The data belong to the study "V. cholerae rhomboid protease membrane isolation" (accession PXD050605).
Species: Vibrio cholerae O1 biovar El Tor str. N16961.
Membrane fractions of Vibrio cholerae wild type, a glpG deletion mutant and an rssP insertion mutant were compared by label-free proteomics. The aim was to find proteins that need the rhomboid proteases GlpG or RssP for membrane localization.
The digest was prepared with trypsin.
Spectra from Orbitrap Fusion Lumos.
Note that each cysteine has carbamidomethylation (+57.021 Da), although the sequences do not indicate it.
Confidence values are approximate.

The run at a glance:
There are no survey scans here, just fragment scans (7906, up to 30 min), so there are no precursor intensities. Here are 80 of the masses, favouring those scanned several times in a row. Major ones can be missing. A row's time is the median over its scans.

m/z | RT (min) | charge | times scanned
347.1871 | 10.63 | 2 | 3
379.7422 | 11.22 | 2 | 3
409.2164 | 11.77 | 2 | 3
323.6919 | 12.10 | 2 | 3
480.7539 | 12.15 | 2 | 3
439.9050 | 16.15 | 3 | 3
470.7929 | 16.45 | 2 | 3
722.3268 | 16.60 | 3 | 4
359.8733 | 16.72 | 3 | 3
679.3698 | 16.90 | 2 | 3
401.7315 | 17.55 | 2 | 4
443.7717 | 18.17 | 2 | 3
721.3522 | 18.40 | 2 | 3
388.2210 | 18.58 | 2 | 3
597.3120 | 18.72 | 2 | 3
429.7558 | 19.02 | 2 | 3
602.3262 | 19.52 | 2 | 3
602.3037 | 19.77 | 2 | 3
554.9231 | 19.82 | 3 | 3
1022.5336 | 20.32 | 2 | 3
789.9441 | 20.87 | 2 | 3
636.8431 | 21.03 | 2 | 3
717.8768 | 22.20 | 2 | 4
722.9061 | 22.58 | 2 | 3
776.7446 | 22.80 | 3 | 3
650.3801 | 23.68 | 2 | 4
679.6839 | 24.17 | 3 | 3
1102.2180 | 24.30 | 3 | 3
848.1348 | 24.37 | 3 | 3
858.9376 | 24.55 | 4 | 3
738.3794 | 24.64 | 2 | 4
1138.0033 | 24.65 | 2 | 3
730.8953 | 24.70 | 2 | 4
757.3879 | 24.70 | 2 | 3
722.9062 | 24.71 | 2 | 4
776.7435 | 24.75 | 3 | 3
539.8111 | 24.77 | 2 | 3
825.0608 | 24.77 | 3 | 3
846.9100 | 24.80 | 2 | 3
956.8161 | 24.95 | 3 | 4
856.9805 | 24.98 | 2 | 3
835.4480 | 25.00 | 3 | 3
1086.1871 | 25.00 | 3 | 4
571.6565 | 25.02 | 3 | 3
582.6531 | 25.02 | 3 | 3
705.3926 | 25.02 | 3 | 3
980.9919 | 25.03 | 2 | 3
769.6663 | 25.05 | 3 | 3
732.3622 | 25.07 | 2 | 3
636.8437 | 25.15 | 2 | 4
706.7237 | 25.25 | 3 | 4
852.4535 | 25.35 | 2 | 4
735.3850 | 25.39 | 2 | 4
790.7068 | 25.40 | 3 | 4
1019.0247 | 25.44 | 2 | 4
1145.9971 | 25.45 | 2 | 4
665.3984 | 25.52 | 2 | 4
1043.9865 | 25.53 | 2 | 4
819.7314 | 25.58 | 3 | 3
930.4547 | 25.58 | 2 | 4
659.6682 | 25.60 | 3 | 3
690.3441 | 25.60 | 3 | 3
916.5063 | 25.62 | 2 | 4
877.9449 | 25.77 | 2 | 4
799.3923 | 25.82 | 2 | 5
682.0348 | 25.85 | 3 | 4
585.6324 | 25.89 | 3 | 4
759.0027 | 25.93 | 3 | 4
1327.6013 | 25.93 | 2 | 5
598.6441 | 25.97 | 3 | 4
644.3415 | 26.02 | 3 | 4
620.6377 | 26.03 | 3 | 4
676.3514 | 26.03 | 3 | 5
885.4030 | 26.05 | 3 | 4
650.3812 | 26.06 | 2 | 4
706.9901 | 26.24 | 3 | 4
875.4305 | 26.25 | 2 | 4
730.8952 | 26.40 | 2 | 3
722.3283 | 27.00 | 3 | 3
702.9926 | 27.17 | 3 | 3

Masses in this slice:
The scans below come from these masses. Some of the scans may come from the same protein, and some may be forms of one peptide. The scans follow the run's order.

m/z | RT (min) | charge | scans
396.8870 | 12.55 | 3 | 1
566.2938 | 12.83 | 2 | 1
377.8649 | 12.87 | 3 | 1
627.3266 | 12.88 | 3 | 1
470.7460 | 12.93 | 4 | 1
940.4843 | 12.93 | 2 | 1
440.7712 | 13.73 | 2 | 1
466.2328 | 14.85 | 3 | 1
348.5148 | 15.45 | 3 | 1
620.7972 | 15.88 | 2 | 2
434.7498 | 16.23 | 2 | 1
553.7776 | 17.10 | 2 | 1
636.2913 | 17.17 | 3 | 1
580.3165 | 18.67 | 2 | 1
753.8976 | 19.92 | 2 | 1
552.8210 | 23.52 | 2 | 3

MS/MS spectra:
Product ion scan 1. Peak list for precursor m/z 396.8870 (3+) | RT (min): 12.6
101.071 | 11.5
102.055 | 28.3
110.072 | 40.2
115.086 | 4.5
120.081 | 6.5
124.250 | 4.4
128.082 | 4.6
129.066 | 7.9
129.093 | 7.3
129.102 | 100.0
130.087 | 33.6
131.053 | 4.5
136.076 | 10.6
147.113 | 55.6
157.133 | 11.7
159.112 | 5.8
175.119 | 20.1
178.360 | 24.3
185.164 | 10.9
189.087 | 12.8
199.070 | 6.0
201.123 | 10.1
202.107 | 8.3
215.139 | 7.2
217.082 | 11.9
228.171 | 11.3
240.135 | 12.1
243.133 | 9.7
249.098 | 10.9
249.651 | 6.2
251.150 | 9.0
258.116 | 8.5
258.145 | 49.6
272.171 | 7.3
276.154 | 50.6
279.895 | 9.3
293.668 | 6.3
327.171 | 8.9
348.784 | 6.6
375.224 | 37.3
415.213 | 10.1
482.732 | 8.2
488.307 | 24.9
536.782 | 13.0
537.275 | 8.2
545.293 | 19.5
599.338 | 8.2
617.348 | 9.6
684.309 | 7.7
Fragment assignments:
101.07	Imm-Q
102.06	Imm-E
129.10	y1-H2O
130.09	y1-NH3
147.11	y1
189.09	internal SE-CO
199.07	internal SE-H2O
215.14	internal EL-CO
217.08	internal SE
228.17	b2
243.13	internal EL
258.15	y2-H2O
276.15	y2
375.22	y3
488.31	y4
536.78	y9-NH3++
545.29	y9++
599.34	y5-H2O
617.35	y5
Match: VKSEQELVEK
Match probability: 99%
Source protein: Bifunctional protein HldE (hldE, A5F5J2)

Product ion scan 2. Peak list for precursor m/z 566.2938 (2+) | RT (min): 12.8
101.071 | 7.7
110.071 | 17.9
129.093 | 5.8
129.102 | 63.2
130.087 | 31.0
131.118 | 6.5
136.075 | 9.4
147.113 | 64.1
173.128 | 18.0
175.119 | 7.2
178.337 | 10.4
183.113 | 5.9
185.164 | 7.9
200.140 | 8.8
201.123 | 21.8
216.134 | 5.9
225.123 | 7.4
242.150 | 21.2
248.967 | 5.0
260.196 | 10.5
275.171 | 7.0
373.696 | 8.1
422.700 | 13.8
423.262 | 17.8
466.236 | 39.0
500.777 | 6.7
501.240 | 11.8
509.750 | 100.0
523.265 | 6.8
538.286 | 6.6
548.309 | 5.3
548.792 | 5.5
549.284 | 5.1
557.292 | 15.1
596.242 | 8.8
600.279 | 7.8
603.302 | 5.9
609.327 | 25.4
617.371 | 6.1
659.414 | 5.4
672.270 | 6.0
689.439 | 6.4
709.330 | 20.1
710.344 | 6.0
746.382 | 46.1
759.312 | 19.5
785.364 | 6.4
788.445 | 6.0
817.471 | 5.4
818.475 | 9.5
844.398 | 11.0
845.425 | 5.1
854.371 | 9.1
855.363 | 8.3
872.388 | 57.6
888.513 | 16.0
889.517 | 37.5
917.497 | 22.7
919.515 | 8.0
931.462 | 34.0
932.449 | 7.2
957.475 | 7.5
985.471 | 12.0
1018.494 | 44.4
Fragment assignments:
101.07	Imm-Q
110.07	Imm-H
129.10	y1-H2O
130.09	y1-NH3
136.08	Imm-Y
147.11	y1
173.13	a2
183.11	b2-H2O
201.12	b2
260.20	y2
373.70	y6++
423.26	y3
466.24	y8++
501.24	y9-NH3++
509.75	y9++
523.27	b5
538.29	y4
557.29	precursor-H2O++
609.33	y5
709.33	b7
746.38	y6
844.40	a8
854.37	b8-H2O
855.36	b8-NH3
872.39	b8
931.46	y8
957.48	a9
985.47	b9
1018.49	y9
Match: ISGQHADYIK
Match probability: 99%
Source protein: Cytochrome c4 (VC_0112, Q9KVM9)

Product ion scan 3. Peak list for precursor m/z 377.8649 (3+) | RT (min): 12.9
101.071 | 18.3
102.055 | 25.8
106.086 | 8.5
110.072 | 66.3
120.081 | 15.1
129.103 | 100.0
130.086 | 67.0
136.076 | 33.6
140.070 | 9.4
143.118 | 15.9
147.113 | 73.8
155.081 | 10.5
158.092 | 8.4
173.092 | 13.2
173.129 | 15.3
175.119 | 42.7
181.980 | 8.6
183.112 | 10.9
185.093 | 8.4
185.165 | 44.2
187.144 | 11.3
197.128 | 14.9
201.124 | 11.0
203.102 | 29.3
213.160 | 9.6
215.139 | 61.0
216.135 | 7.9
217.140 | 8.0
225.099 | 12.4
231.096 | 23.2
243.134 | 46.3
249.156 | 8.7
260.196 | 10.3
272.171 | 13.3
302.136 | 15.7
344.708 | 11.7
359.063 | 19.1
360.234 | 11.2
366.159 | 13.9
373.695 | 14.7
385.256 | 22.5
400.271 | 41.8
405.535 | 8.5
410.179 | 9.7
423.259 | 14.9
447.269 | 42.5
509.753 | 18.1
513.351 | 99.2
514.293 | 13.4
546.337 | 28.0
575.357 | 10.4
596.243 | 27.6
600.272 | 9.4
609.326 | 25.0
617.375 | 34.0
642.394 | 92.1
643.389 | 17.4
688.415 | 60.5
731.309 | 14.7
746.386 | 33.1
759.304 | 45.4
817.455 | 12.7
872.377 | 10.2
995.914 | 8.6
The same neutral mass as scan 2, at another charge and at about the same time. The peaks in common include that scan's b2, y1, y2, y3, y5, y6, y6++ and y9++.
Fragment assignments:
101.07	Imm-Q
110.07	Imm-H
129.10	y1-H2O
130.09	y1-NH3
136.08	Imm-Y
147.11	y1
173.13	a2
183.11	b2-H2O
201.12	b2
260.20	y2
373.70	y6++
410.18	internal SGQH
423.26	y3
509.75	y9++
609.33	y5
746.39	y6
Match: ISGQHADYIK
Match probability: 99%
Source protein: Cytochrome c4 (VC_0112, Q9KVM9)

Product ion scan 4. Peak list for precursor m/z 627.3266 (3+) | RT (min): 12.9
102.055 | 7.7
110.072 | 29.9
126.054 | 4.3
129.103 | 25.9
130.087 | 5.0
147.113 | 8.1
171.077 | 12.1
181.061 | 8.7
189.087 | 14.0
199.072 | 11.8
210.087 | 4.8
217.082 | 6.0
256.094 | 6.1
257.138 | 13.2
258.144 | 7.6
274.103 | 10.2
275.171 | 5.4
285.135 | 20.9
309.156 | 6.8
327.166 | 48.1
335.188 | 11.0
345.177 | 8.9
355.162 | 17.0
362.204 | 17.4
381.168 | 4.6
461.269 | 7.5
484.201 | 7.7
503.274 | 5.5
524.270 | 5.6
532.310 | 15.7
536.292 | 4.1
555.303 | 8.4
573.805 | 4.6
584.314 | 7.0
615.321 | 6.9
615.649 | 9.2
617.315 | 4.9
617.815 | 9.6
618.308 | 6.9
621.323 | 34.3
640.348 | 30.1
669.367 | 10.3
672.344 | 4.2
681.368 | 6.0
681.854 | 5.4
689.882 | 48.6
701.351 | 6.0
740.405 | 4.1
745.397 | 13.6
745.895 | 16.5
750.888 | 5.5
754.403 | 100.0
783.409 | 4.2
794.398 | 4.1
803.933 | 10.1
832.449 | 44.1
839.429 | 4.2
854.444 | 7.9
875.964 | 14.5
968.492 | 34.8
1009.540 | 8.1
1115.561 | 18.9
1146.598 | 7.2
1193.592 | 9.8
Fragment assignments:
102.06	a1
110.07	Imm-H
129.10	y1-H2O
130.09	y1-NH3
147.11	y1
189.09	a2
199.07	b2-H2O
217.08	b2
256.09	b3-H2O
258.14	y2-NH3
274.10	b3
275.17	y2
335.19	y6++
345.18	y3-NH3
355.16	b4-H2O
362.20	y3
461.27	y4
484.20	b5-H2O
532.31	y5
536.29	y15+++
555.30	y16+++
584.31	y17+++
621.32	precursor-H2O+++
640.35	y12++
669.37	y6
681.37	y13-NH3++
689.88	y13++
701.35	b14-H2O++
740.41	y7
745.40	y14-H2O++
745.90	y14-NH3++
750.89	b15-H2O++
754.40	y14++
794.40	b16-H2O++
803.93	y15++
832.45	y16++
875.96	y17++
1009.54	y10
1193.59	b12-H2O
Match: ESGVEVNRPTAAHAVSQK
Match probability: 99%
Source protein: Biopolymer transport protein exbD2 (exbD2, Q9ZHV9)
Probable co-eluting peptide: HFNAEQIHTR, 2+, precursor 626.81. Ions: b2 285.14, y6 783.41, y7 854.44, y8 968.49, y9 1115.56

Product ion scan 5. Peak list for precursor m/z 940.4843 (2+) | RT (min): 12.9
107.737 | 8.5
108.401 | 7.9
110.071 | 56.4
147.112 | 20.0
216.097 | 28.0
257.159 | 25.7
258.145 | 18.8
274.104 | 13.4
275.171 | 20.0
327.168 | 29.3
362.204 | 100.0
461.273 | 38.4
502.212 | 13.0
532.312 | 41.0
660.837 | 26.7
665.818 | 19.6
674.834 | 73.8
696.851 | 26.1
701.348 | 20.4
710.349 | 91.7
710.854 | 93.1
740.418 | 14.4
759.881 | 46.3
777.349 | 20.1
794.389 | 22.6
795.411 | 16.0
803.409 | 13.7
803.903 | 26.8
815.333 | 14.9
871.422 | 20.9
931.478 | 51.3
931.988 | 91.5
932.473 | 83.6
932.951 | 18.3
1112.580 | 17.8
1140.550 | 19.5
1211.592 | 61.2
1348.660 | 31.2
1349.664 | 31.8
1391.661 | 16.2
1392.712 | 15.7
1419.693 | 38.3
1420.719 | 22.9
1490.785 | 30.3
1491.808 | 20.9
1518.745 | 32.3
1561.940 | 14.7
Same neutral mass as scan 4, at another charge and at about the same time. Shared peaks include that scan's b3, y1, y2, y3, y4, y5 and y7.
Fragment assignments:
110.07	Imm-H
147.11	y1
216.10	internal SQ
257.16	y2-H2O
258.15	y2-NH3
274.10	b3
275.17	y2
362.20	y3
461.27	y4
502.21	b5
532.31	y5
665.82	b13-H2O++
674.83	b13++
701.35	b14-H2O++
710.35	b14++
710.85	b14++ isotope
740.42	y7
759.88	b15++
794.39	b16-H2O++
795.41	y15-NH3++
803.41	b16++
871.42	b8
931.48	precursor-H2O++
931.99	precursor-NH3++
1140.55	b11
1211.59	b12
1348.66	b13
1349.66	b13 isotope
1419.69	b14
1490.79	y14-NH3
1518.75	b15
Match: ESGVEVNRPTAAHAVSQK
Match probability: 98%
Source protein: Biopolymer transport protein exbD2 (exbD2, Q9ZHV9)

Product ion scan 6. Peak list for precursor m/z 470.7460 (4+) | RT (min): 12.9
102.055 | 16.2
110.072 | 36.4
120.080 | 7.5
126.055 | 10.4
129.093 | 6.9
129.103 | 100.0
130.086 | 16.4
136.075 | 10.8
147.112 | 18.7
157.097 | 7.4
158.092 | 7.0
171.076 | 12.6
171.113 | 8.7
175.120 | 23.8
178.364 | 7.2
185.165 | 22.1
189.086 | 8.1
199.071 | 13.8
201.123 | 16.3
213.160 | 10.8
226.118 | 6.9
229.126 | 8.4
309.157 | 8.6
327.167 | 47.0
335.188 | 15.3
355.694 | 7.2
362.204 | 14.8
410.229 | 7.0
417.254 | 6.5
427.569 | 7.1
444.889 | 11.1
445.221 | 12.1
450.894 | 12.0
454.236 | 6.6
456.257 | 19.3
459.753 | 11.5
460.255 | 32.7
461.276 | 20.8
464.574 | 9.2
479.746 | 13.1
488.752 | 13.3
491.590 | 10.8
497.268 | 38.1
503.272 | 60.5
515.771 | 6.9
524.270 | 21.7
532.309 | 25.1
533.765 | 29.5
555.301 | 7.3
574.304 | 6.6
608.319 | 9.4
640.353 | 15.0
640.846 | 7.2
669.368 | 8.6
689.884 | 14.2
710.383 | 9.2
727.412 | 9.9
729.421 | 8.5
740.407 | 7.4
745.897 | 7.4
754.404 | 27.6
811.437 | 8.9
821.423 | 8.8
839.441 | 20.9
The same neutral mass as scan 5, in a different charge state and at about the same time. Shared peaks include that scan's y1, y3, y4, y5 and y7.
Fragment assignments:
102.06	a1
110.07	Imm-H
129.10	y1-H2O
130.09	y1-NH3
147.11	y1
189.09	a2
199.07	b2-H2O
335.19	y6++
362.20	y3
460.26	y13+++
461.28	y4
503.27	y14+++
532.31	y5
555.30	y16+++
640.35	y12++
669.37	y6
689.88	y13++
740.41	y7
745.90	y14-NH3++
754.40	y14++
811.44	y8
Match: ESGVEVNRPTAAHAVSQK
Match probability: 99%
Source protein: Biopolymer transport protein exbD2 (exbD2, Q9ZHV9)

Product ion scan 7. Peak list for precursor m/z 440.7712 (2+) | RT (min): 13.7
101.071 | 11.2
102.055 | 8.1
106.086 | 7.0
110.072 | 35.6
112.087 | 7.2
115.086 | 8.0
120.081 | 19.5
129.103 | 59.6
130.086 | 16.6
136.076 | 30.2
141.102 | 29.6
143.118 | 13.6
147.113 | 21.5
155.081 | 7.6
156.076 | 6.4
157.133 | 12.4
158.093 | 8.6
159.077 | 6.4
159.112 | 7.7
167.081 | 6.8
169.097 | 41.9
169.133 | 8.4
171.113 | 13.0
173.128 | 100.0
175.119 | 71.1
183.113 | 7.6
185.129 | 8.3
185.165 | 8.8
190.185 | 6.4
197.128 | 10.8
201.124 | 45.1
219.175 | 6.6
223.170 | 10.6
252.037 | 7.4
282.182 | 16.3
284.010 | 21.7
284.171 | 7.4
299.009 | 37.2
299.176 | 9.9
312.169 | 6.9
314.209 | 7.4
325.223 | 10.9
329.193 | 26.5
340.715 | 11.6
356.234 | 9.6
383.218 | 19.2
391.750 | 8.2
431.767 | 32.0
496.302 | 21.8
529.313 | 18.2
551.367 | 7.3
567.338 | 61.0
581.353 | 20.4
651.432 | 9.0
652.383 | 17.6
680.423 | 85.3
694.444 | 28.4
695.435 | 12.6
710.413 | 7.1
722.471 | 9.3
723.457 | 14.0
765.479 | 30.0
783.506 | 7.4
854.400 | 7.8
Fragment assignments:
110.07	Imm-H
112.09	Imm-R-NH3
157.13	internal IA-CO
158.09	y1-NH3
173.13	a2
175.12	y1
183.11	b2-H2O
185.13	internal IA
201.12	b2
284.17	y5++
314.21	b3
340.72	y6++
383.22	y3
431.77	precursor-H2O++
496.30	y4
567.34	y5
680.42	y6
Match: TVIAIAHR
Match probability: 99%
Source protein: Hemolysin secretion ATP-binding protein, putative (VC_0199, Q9KVE7)

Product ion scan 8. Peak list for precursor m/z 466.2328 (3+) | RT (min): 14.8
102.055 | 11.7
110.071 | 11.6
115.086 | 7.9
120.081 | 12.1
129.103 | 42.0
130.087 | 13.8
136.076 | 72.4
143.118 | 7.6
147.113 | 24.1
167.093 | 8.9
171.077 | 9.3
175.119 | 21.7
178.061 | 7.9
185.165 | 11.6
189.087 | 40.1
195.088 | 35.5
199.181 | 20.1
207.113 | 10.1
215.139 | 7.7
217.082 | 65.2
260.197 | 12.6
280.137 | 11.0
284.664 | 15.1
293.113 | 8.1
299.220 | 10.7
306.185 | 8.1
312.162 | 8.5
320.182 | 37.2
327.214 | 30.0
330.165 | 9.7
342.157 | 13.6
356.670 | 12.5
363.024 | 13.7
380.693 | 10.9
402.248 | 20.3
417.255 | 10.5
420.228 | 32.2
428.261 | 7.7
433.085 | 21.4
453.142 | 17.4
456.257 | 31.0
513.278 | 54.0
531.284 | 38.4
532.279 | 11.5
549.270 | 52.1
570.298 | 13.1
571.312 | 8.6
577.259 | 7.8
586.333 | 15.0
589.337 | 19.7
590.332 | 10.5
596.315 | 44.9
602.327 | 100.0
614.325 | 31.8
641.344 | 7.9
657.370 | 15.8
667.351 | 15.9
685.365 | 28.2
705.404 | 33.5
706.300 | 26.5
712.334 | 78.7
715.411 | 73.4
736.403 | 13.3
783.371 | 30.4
Fragment assignments:
102.06	Imm-E
129.10	y1-H2O
130.09	y1-NH3
136.08	Imm-Y
147.11	y1
260.20	y2
299.22	a3
327.21	b3
356.67	y5++
420.23	y3
428.26	a4
453.14	internal YEC
456.26	b4
513.28	b5
549.27	y4
586.33	a6
596.32	b6-H2O
614.33	b6
657.37	a7
667.35	b7-H2O
685.37	b7
712.33	y5
783.37	y6
Match: RAVEGTAYECLK
Match probability: 99%
Source protein: Large ribosomal subunit protein uL10 (rplJ, Q9KV32)

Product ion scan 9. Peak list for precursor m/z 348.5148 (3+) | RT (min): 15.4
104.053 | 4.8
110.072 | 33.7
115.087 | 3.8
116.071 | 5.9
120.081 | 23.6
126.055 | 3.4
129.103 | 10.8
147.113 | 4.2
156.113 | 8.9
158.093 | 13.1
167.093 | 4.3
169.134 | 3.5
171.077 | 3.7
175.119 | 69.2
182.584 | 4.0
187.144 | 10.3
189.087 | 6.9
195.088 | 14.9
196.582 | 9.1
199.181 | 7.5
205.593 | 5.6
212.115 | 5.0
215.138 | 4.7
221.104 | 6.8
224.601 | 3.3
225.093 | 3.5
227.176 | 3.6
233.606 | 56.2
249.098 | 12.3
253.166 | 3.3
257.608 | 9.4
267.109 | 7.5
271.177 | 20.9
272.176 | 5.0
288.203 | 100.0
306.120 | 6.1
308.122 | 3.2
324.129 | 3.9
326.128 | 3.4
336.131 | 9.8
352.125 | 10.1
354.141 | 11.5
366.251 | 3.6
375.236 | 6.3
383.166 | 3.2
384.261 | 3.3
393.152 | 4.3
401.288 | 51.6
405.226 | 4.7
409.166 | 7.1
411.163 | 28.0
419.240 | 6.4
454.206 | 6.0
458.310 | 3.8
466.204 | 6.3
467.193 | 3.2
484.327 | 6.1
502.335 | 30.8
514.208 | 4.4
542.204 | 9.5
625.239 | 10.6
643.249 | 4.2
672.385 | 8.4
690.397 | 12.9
Fragment assignments:
104.05	Imm-M
110.07	Imm-H
158.09	y1-NH3
167.09	internal HG-CO
175.12	y1
187.14	internal TL-CO
189.09	a2
195.09	internal HG
199.18	internal LL-CO
215.14	internal TL
227.18	internal LL
249.10	internal EH-H2O
267.11	internal EH
271.18	y2-NH3
288.20	y2
306.12	internal EHG-H2O
324.13	internal EHG
326.13	internal HGM
336.13	b3-H2O
354.14	b3
383.17	a4
384.26	y3-NH3
393.15	b4-H2O
401.29	y3
405.23	y7-H2O++
411.16	b4
484.33	y4-H2O
502.34	y4
514.21	a5
542.20	b5
625.24	b6-H2O
643.25	b6
672.39	y6-H2O
690.40	y6
Match: SEHGMTLLR
Match probability: 99%
Source protein: Bifunctional protein HldE (hldE, A5F5J2)

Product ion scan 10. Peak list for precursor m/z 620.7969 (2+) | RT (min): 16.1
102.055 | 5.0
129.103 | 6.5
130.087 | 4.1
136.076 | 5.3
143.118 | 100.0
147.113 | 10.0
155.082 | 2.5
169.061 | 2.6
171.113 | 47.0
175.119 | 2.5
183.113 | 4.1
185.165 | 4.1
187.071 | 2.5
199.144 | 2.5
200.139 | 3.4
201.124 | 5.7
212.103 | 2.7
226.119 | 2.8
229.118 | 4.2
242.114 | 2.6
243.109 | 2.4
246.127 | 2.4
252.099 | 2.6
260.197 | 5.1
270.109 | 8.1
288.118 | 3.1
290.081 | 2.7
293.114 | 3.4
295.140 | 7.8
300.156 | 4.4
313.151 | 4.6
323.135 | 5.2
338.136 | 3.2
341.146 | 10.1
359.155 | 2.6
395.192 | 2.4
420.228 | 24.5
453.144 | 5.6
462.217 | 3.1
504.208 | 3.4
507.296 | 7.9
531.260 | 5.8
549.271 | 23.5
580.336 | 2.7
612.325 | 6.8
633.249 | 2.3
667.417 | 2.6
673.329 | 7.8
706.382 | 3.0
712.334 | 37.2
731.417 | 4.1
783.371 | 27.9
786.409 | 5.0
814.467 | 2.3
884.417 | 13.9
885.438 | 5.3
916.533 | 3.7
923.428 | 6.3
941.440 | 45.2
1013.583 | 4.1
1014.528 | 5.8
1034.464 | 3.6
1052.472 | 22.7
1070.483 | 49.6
Against scan 8, the neutral mass is about 156.10 Da lighter. Recurring here: that scan's y1, y2, y3, y4, y5 and y6. Moved by the same mass: scan 8's b3 to 171.11 (b2 here), b4 to 300.16 (b3 here).
Fragment assignments:
102.06	Imm-E
129.10	y1-H2O
130.09	y1-NH3
136.08	Imm-Y
143.12	a2
147.11	y1
169.06	internal EG-H2O
171.11	b2
187.07	internal EG
201.12	internal VE-CO
229.12	internal VE
260.20	y2
270.11	internal EGT-H2O
288.12	internal EGT
290.08	internal EC
293.11	internal YE
300.16	b3
359.16	internal EGTA
420.23	y3
453.14	internal YEC
462.22	y8-H2O++
531.26	y4-H2O
549.27	y4
712.33	y5
783.37	y6
884.42	y7
923.43	y8-H2O
941.44	y8
1052.47	y9-H2O
1070.48	y9
Match: AVEGTAYECLK
Match probability: 99%
Source protein: Large ribosomal subunit protein uL10 (rplJ, Q9KV32)

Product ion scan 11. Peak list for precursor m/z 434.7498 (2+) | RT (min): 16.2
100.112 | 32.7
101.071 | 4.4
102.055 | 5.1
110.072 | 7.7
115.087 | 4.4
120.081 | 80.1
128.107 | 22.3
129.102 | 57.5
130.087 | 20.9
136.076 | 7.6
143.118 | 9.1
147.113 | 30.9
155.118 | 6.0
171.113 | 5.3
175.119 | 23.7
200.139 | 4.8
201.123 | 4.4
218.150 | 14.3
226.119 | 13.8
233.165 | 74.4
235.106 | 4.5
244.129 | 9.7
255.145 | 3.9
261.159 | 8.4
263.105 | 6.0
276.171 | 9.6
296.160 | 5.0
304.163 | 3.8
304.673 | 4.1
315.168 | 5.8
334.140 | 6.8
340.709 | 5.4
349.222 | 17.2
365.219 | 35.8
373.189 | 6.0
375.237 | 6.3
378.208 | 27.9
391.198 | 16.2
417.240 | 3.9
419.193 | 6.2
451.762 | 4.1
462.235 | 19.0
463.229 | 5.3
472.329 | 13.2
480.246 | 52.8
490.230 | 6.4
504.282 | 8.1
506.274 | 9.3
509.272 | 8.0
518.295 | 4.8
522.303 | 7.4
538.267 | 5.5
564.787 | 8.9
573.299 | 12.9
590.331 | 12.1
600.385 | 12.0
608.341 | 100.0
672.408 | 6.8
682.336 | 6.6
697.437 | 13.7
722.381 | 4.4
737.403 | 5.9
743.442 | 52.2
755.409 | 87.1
Fragment assignments:
120.08	Imm-F
129.10	y1-H2O
130.09	y1-NH3
147.11	y1
200.14	y2-H2O
201.12	y2-NH3
218.15	y2
233.17	a2
235.11	internal DF-CO
244.13	b4-NH3++
261.16	b2
263.11	internal DF
276.17	internal FK
296.16	y5-NH3++
304.67	y5++
334.14	internal DFA
365.22	y3
378.21	y6++
391.20	internal FKD
462.24	y4-H2O
480.25	y4
504.28	b4
538.27	internal FKDF
590.33	y5-H2O
608.34	y5
722.38	b6
737.40	y6-H2O
755.41	y6
Match: LFKDFAK
Match probability: 99%
Source protein: Large ribosomal subunit protein uL10 (rplJ, Q9KV32)

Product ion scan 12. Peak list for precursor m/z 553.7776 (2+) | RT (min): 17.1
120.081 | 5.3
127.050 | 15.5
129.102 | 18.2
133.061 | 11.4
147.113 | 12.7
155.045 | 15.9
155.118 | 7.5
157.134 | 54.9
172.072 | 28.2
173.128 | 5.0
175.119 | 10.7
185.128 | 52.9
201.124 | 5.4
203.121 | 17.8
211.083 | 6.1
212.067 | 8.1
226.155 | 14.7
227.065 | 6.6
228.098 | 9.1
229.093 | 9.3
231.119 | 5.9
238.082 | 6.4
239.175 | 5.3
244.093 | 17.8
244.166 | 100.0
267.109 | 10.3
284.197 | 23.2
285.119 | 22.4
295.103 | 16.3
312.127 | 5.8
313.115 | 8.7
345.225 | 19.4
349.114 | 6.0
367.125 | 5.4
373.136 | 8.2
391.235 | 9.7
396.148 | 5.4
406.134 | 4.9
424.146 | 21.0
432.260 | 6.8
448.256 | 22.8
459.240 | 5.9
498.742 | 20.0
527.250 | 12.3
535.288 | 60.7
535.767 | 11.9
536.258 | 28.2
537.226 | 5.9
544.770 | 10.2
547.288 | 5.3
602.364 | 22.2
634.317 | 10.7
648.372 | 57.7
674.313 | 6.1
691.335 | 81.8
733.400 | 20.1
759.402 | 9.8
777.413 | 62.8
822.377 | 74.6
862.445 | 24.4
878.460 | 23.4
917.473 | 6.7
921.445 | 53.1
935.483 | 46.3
Fragment assignments:
120.08	Imm-F
129.10	y1-H2O
147.11	y1
155.05	b2-NH3
172.07	b2
211.08	b3-H2O
212.07	b3-NH3
226.16	y2-H2O
229.09	b3
244.17	y2
312.13	b4-H2O
313.12	b4-NH3
391.24	y3
448.26	y4
459.24	y9-H2O++
535.29	y5
544.77	precursor-H2O++
648.37	y6
759.40	y7-H2O
777.41	y7
878.46	y8
917.47	y9-H2O
935.48	y9
Match: GNGTELSGFPK
Match probability: 99%
Source protein: Cytochrome c4 (VC_0112, Q9KVM9)
Probable co-eluting peptide: AIVMGSSDGLR, 2+, precursor 553.29. Ions: y1 175.12, b2 185.13, b3 284.20, y3 345.23, y6 634.32, y7 691.34, y8 822.38, y9 921.45

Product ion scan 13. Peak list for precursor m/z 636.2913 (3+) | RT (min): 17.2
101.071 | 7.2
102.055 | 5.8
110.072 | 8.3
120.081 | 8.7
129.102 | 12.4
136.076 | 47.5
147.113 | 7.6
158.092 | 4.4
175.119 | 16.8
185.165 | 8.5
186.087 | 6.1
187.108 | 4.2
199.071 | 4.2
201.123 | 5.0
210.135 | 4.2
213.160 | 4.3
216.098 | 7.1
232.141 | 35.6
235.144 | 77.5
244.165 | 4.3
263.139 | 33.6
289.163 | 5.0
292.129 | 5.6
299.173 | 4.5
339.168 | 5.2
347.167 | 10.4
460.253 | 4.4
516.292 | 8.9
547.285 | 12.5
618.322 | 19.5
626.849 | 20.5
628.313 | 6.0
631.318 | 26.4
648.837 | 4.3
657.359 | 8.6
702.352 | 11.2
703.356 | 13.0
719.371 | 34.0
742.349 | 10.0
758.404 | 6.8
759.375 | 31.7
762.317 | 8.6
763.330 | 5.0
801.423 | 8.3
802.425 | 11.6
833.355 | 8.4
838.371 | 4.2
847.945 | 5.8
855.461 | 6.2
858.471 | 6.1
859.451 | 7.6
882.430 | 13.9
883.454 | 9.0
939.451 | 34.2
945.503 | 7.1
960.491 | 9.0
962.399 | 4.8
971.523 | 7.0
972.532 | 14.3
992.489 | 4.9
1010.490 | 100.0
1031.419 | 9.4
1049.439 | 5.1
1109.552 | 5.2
Fragment assignments:
101.07	Imm-Q
102.06	Imm-E
110.07	Imm-H
120.08	Imm-F
136.08	Imm-Y
158.09	y1-NH3
175.12	y1
289.16	y2
516.29	y4
631.32	y5
742.35	y6-NH3
759.38	y6
762.32	b6
833.36	b7
962.40	b8
1031.42	b9-H2O
1049.44	b9
Match: YHFEQGAESVQDQVNR
Match probability: 99%
Source protein: Cytochrome d ubiquinol oxidase, subunit I (VC_1844, Q9KR03)
Probable co-eluting peptide: YVAGYTASLDGR, 2+, precursor 636.82. Ions: y2 232.14, b2 263.14, y3 347.17, y4 460.25, y5 547.29, y6 618.32, y7 719.37, y8 882.43, y9 939.45, y10 1010.49

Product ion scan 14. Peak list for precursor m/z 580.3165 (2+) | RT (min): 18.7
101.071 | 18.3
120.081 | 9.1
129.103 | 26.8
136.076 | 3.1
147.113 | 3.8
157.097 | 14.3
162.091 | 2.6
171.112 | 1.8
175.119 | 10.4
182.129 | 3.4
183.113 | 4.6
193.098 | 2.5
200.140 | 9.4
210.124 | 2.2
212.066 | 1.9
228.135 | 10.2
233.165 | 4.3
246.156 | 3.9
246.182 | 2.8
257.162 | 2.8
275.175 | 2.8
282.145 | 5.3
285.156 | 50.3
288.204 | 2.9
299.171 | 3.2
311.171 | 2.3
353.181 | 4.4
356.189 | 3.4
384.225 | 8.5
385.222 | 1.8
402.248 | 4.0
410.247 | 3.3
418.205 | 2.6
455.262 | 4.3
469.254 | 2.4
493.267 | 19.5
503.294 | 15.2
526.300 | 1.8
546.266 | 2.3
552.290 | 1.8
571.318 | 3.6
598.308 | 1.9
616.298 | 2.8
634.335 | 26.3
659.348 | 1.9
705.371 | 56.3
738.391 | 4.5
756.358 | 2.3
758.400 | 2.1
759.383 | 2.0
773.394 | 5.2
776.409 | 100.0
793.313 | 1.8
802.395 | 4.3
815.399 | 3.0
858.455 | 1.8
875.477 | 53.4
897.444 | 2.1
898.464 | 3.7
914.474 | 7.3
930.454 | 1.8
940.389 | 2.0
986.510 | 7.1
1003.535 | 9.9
Fragment assignments:
101.07	Imm-Q
129.10	a2
157.10	b2
171.11	internal VA
175.12	y1
200.14	internal VQ-CO
228.14	internal VQ
257.16	a3
285.16	b3
288.20	y2
299.17	internal QVA
384.23	b4
385.22	y3-NH3
402.25	y3
455.26	b5
493.27	y9-H2O++
503.29	y4
526.30	b6
634.34	y5
705.37	y6
759.38	y7-NH3
776.41	y7
858.46	y8-NH3
875.48	y8
986.51	y9-NH3
1003.54	y9
Match: GVQVAAMTNLR
Match probability: 99%
Source protein: Large ribosomal subunit protein uL10 (rplJ, Q9KV32)

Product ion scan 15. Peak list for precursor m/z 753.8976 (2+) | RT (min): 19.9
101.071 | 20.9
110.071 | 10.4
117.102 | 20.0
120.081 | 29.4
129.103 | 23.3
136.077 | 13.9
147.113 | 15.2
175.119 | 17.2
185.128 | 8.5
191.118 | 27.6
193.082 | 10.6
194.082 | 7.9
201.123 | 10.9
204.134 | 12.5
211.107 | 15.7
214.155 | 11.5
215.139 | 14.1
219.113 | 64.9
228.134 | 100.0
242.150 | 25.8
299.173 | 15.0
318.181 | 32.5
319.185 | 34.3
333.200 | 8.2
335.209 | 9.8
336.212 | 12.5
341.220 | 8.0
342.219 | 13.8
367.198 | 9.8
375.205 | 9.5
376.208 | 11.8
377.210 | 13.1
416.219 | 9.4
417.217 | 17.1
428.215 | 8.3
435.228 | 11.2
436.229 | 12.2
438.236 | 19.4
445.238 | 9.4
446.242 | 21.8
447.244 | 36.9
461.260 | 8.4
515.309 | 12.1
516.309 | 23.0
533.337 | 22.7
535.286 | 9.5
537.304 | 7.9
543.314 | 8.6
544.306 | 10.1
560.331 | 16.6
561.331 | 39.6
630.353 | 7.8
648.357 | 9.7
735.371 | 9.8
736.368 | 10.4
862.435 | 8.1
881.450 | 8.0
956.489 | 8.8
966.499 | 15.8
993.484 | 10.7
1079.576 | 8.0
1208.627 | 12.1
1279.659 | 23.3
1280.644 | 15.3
Fragment assignments:
101.07	Imm-Q
129.10	y1-H2O
136.08	Imm-Y
147.11	y1
204.13	y2
211.11	b2-NH3
228.13	b2
299.17	b3
367.20	y3
428.22	b4
438.24	y4
537.30	y5
966.50	y9
1079.58	y10
1208.63	y11
1279.66	y12
Match: VQAEINDSLVAYGK
Match probability: 90%
Source protein: Methyl-accepting chemotaxis protein (VC_1313, Q9KSE4)

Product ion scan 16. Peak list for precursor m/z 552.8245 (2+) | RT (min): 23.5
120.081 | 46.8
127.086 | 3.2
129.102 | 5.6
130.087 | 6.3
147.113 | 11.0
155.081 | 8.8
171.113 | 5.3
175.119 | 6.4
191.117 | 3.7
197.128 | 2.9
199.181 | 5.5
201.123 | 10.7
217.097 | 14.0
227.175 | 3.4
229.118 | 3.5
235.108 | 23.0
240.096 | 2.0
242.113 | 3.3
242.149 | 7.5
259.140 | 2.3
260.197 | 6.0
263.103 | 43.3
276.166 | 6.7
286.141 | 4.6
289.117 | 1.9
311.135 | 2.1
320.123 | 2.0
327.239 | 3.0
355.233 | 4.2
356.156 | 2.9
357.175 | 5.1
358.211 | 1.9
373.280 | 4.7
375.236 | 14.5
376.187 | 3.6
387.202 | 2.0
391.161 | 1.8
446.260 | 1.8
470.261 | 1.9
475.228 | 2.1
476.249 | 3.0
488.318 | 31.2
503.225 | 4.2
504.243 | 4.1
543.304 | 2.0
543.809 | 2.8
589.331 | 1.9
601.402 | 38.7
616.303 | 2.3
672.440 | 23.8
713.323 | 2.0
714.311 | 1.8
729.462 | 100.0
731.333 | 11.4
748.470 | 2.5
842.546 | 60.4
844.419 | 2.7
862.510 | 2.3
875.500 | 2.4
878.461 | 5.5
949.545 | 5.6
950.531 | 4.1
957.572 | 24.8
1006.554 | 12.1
Fragment assignments:
120.08	Imm-F
171.11	internal LG
175.12	y1
199.18	internal LL-CO
201.12	internal VT
227.18	internal LL
229.12	internal DL
235.11	a2
242.15	internal LGA
259.14	y2-NH3
263.10	b2
276.17	y2
286.14	internal DLG
355.23	internal LGAL
357.18	internal DLGA
358.21	y3-NH3
375.24	y3
376.19	b3
476.25	a5
488.32	y4
504.24	b5
601.40	y5
672.44	y6
729.46	y7
842.55	y8
957.57	y9
Match: FDLGALLVTR
Match probability: 99%
Source protein: Bifunctional protein HldE (hldE, A5F5J2)

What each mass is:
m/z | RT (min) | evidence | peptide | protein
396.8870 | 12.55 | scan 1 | VKSEQELVEK | hldE
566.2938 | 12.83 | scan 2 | ISGQHADYIK | Cytochrome c4 (Q9KVM9)
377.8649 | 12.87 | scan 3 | ISGQHADYIK | Cytochrome c4 (Q9KVM9)
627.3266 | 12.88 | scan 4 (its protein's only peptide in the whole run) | ESGVEVNRPTAAHAVSQK | exbD2 (rests on one peptide)
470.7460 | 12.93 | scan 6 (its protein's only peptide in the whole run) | ESGVEVNRPTAAHAVSQK | exbD2 (rests on one peptide)
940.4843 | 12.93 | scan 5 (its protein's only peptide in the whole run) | ESGVEVNRPTAAHAVSQK | exbD2 (rests on one peptide)
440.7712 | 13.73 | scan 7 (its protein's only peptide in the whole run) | TVIAIAHR | Hemolysin secretion ATP-binding protein, putative (Q9KVE7) (rests on one peptide)
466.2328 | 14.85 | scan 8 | RAVEGTAYECLK | rplJ
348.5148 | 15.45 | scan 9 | SEHGMTLLR | hldE
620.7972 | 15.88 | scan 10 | AVEGTAYECLK | rplJ
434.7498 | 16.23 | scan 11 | LFKDFAK | rplJ
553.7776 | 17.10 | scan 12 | GNGTELSGFPK | Cytochrome c4 (Q9KVM9)
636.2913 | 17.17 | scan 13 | YHFEQGAESVQDQVNR | Cytochrome d ubiquinol oxidase, subunit I (Q9KR03)
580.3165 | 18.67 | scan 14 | GVQVAAMTNLR | rplJ
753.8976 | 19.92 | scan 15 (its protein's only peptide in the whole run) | VQAEINDSLVAYGK | Methyl-accepting chemotaxis protein (Q9KSE4) (rests on one peptide)
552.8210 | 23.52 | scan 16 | FDLGALLVTR | hldE

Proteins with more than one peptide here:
- Scans 1, 9 and 16: 3 peptides of Bifunctional protein HldE (hldE, A5F5J2). These scans cover residues 206-215 and 223-241 of its 476 residues.
- Scans 2, 3 and 12: 2 peptides of Cytochrome c4 (VC_0112, Q9KVM9). These scans cover residues 161-181 of its 223 residues.
- Scans 8, 10, 11 and 14: 4 peptides of Large ribosomal subunit protein uL10 (rplJ, Q9KV32). These scans cover residues 32-42, 62-73 and 95-101 of its 162 residues.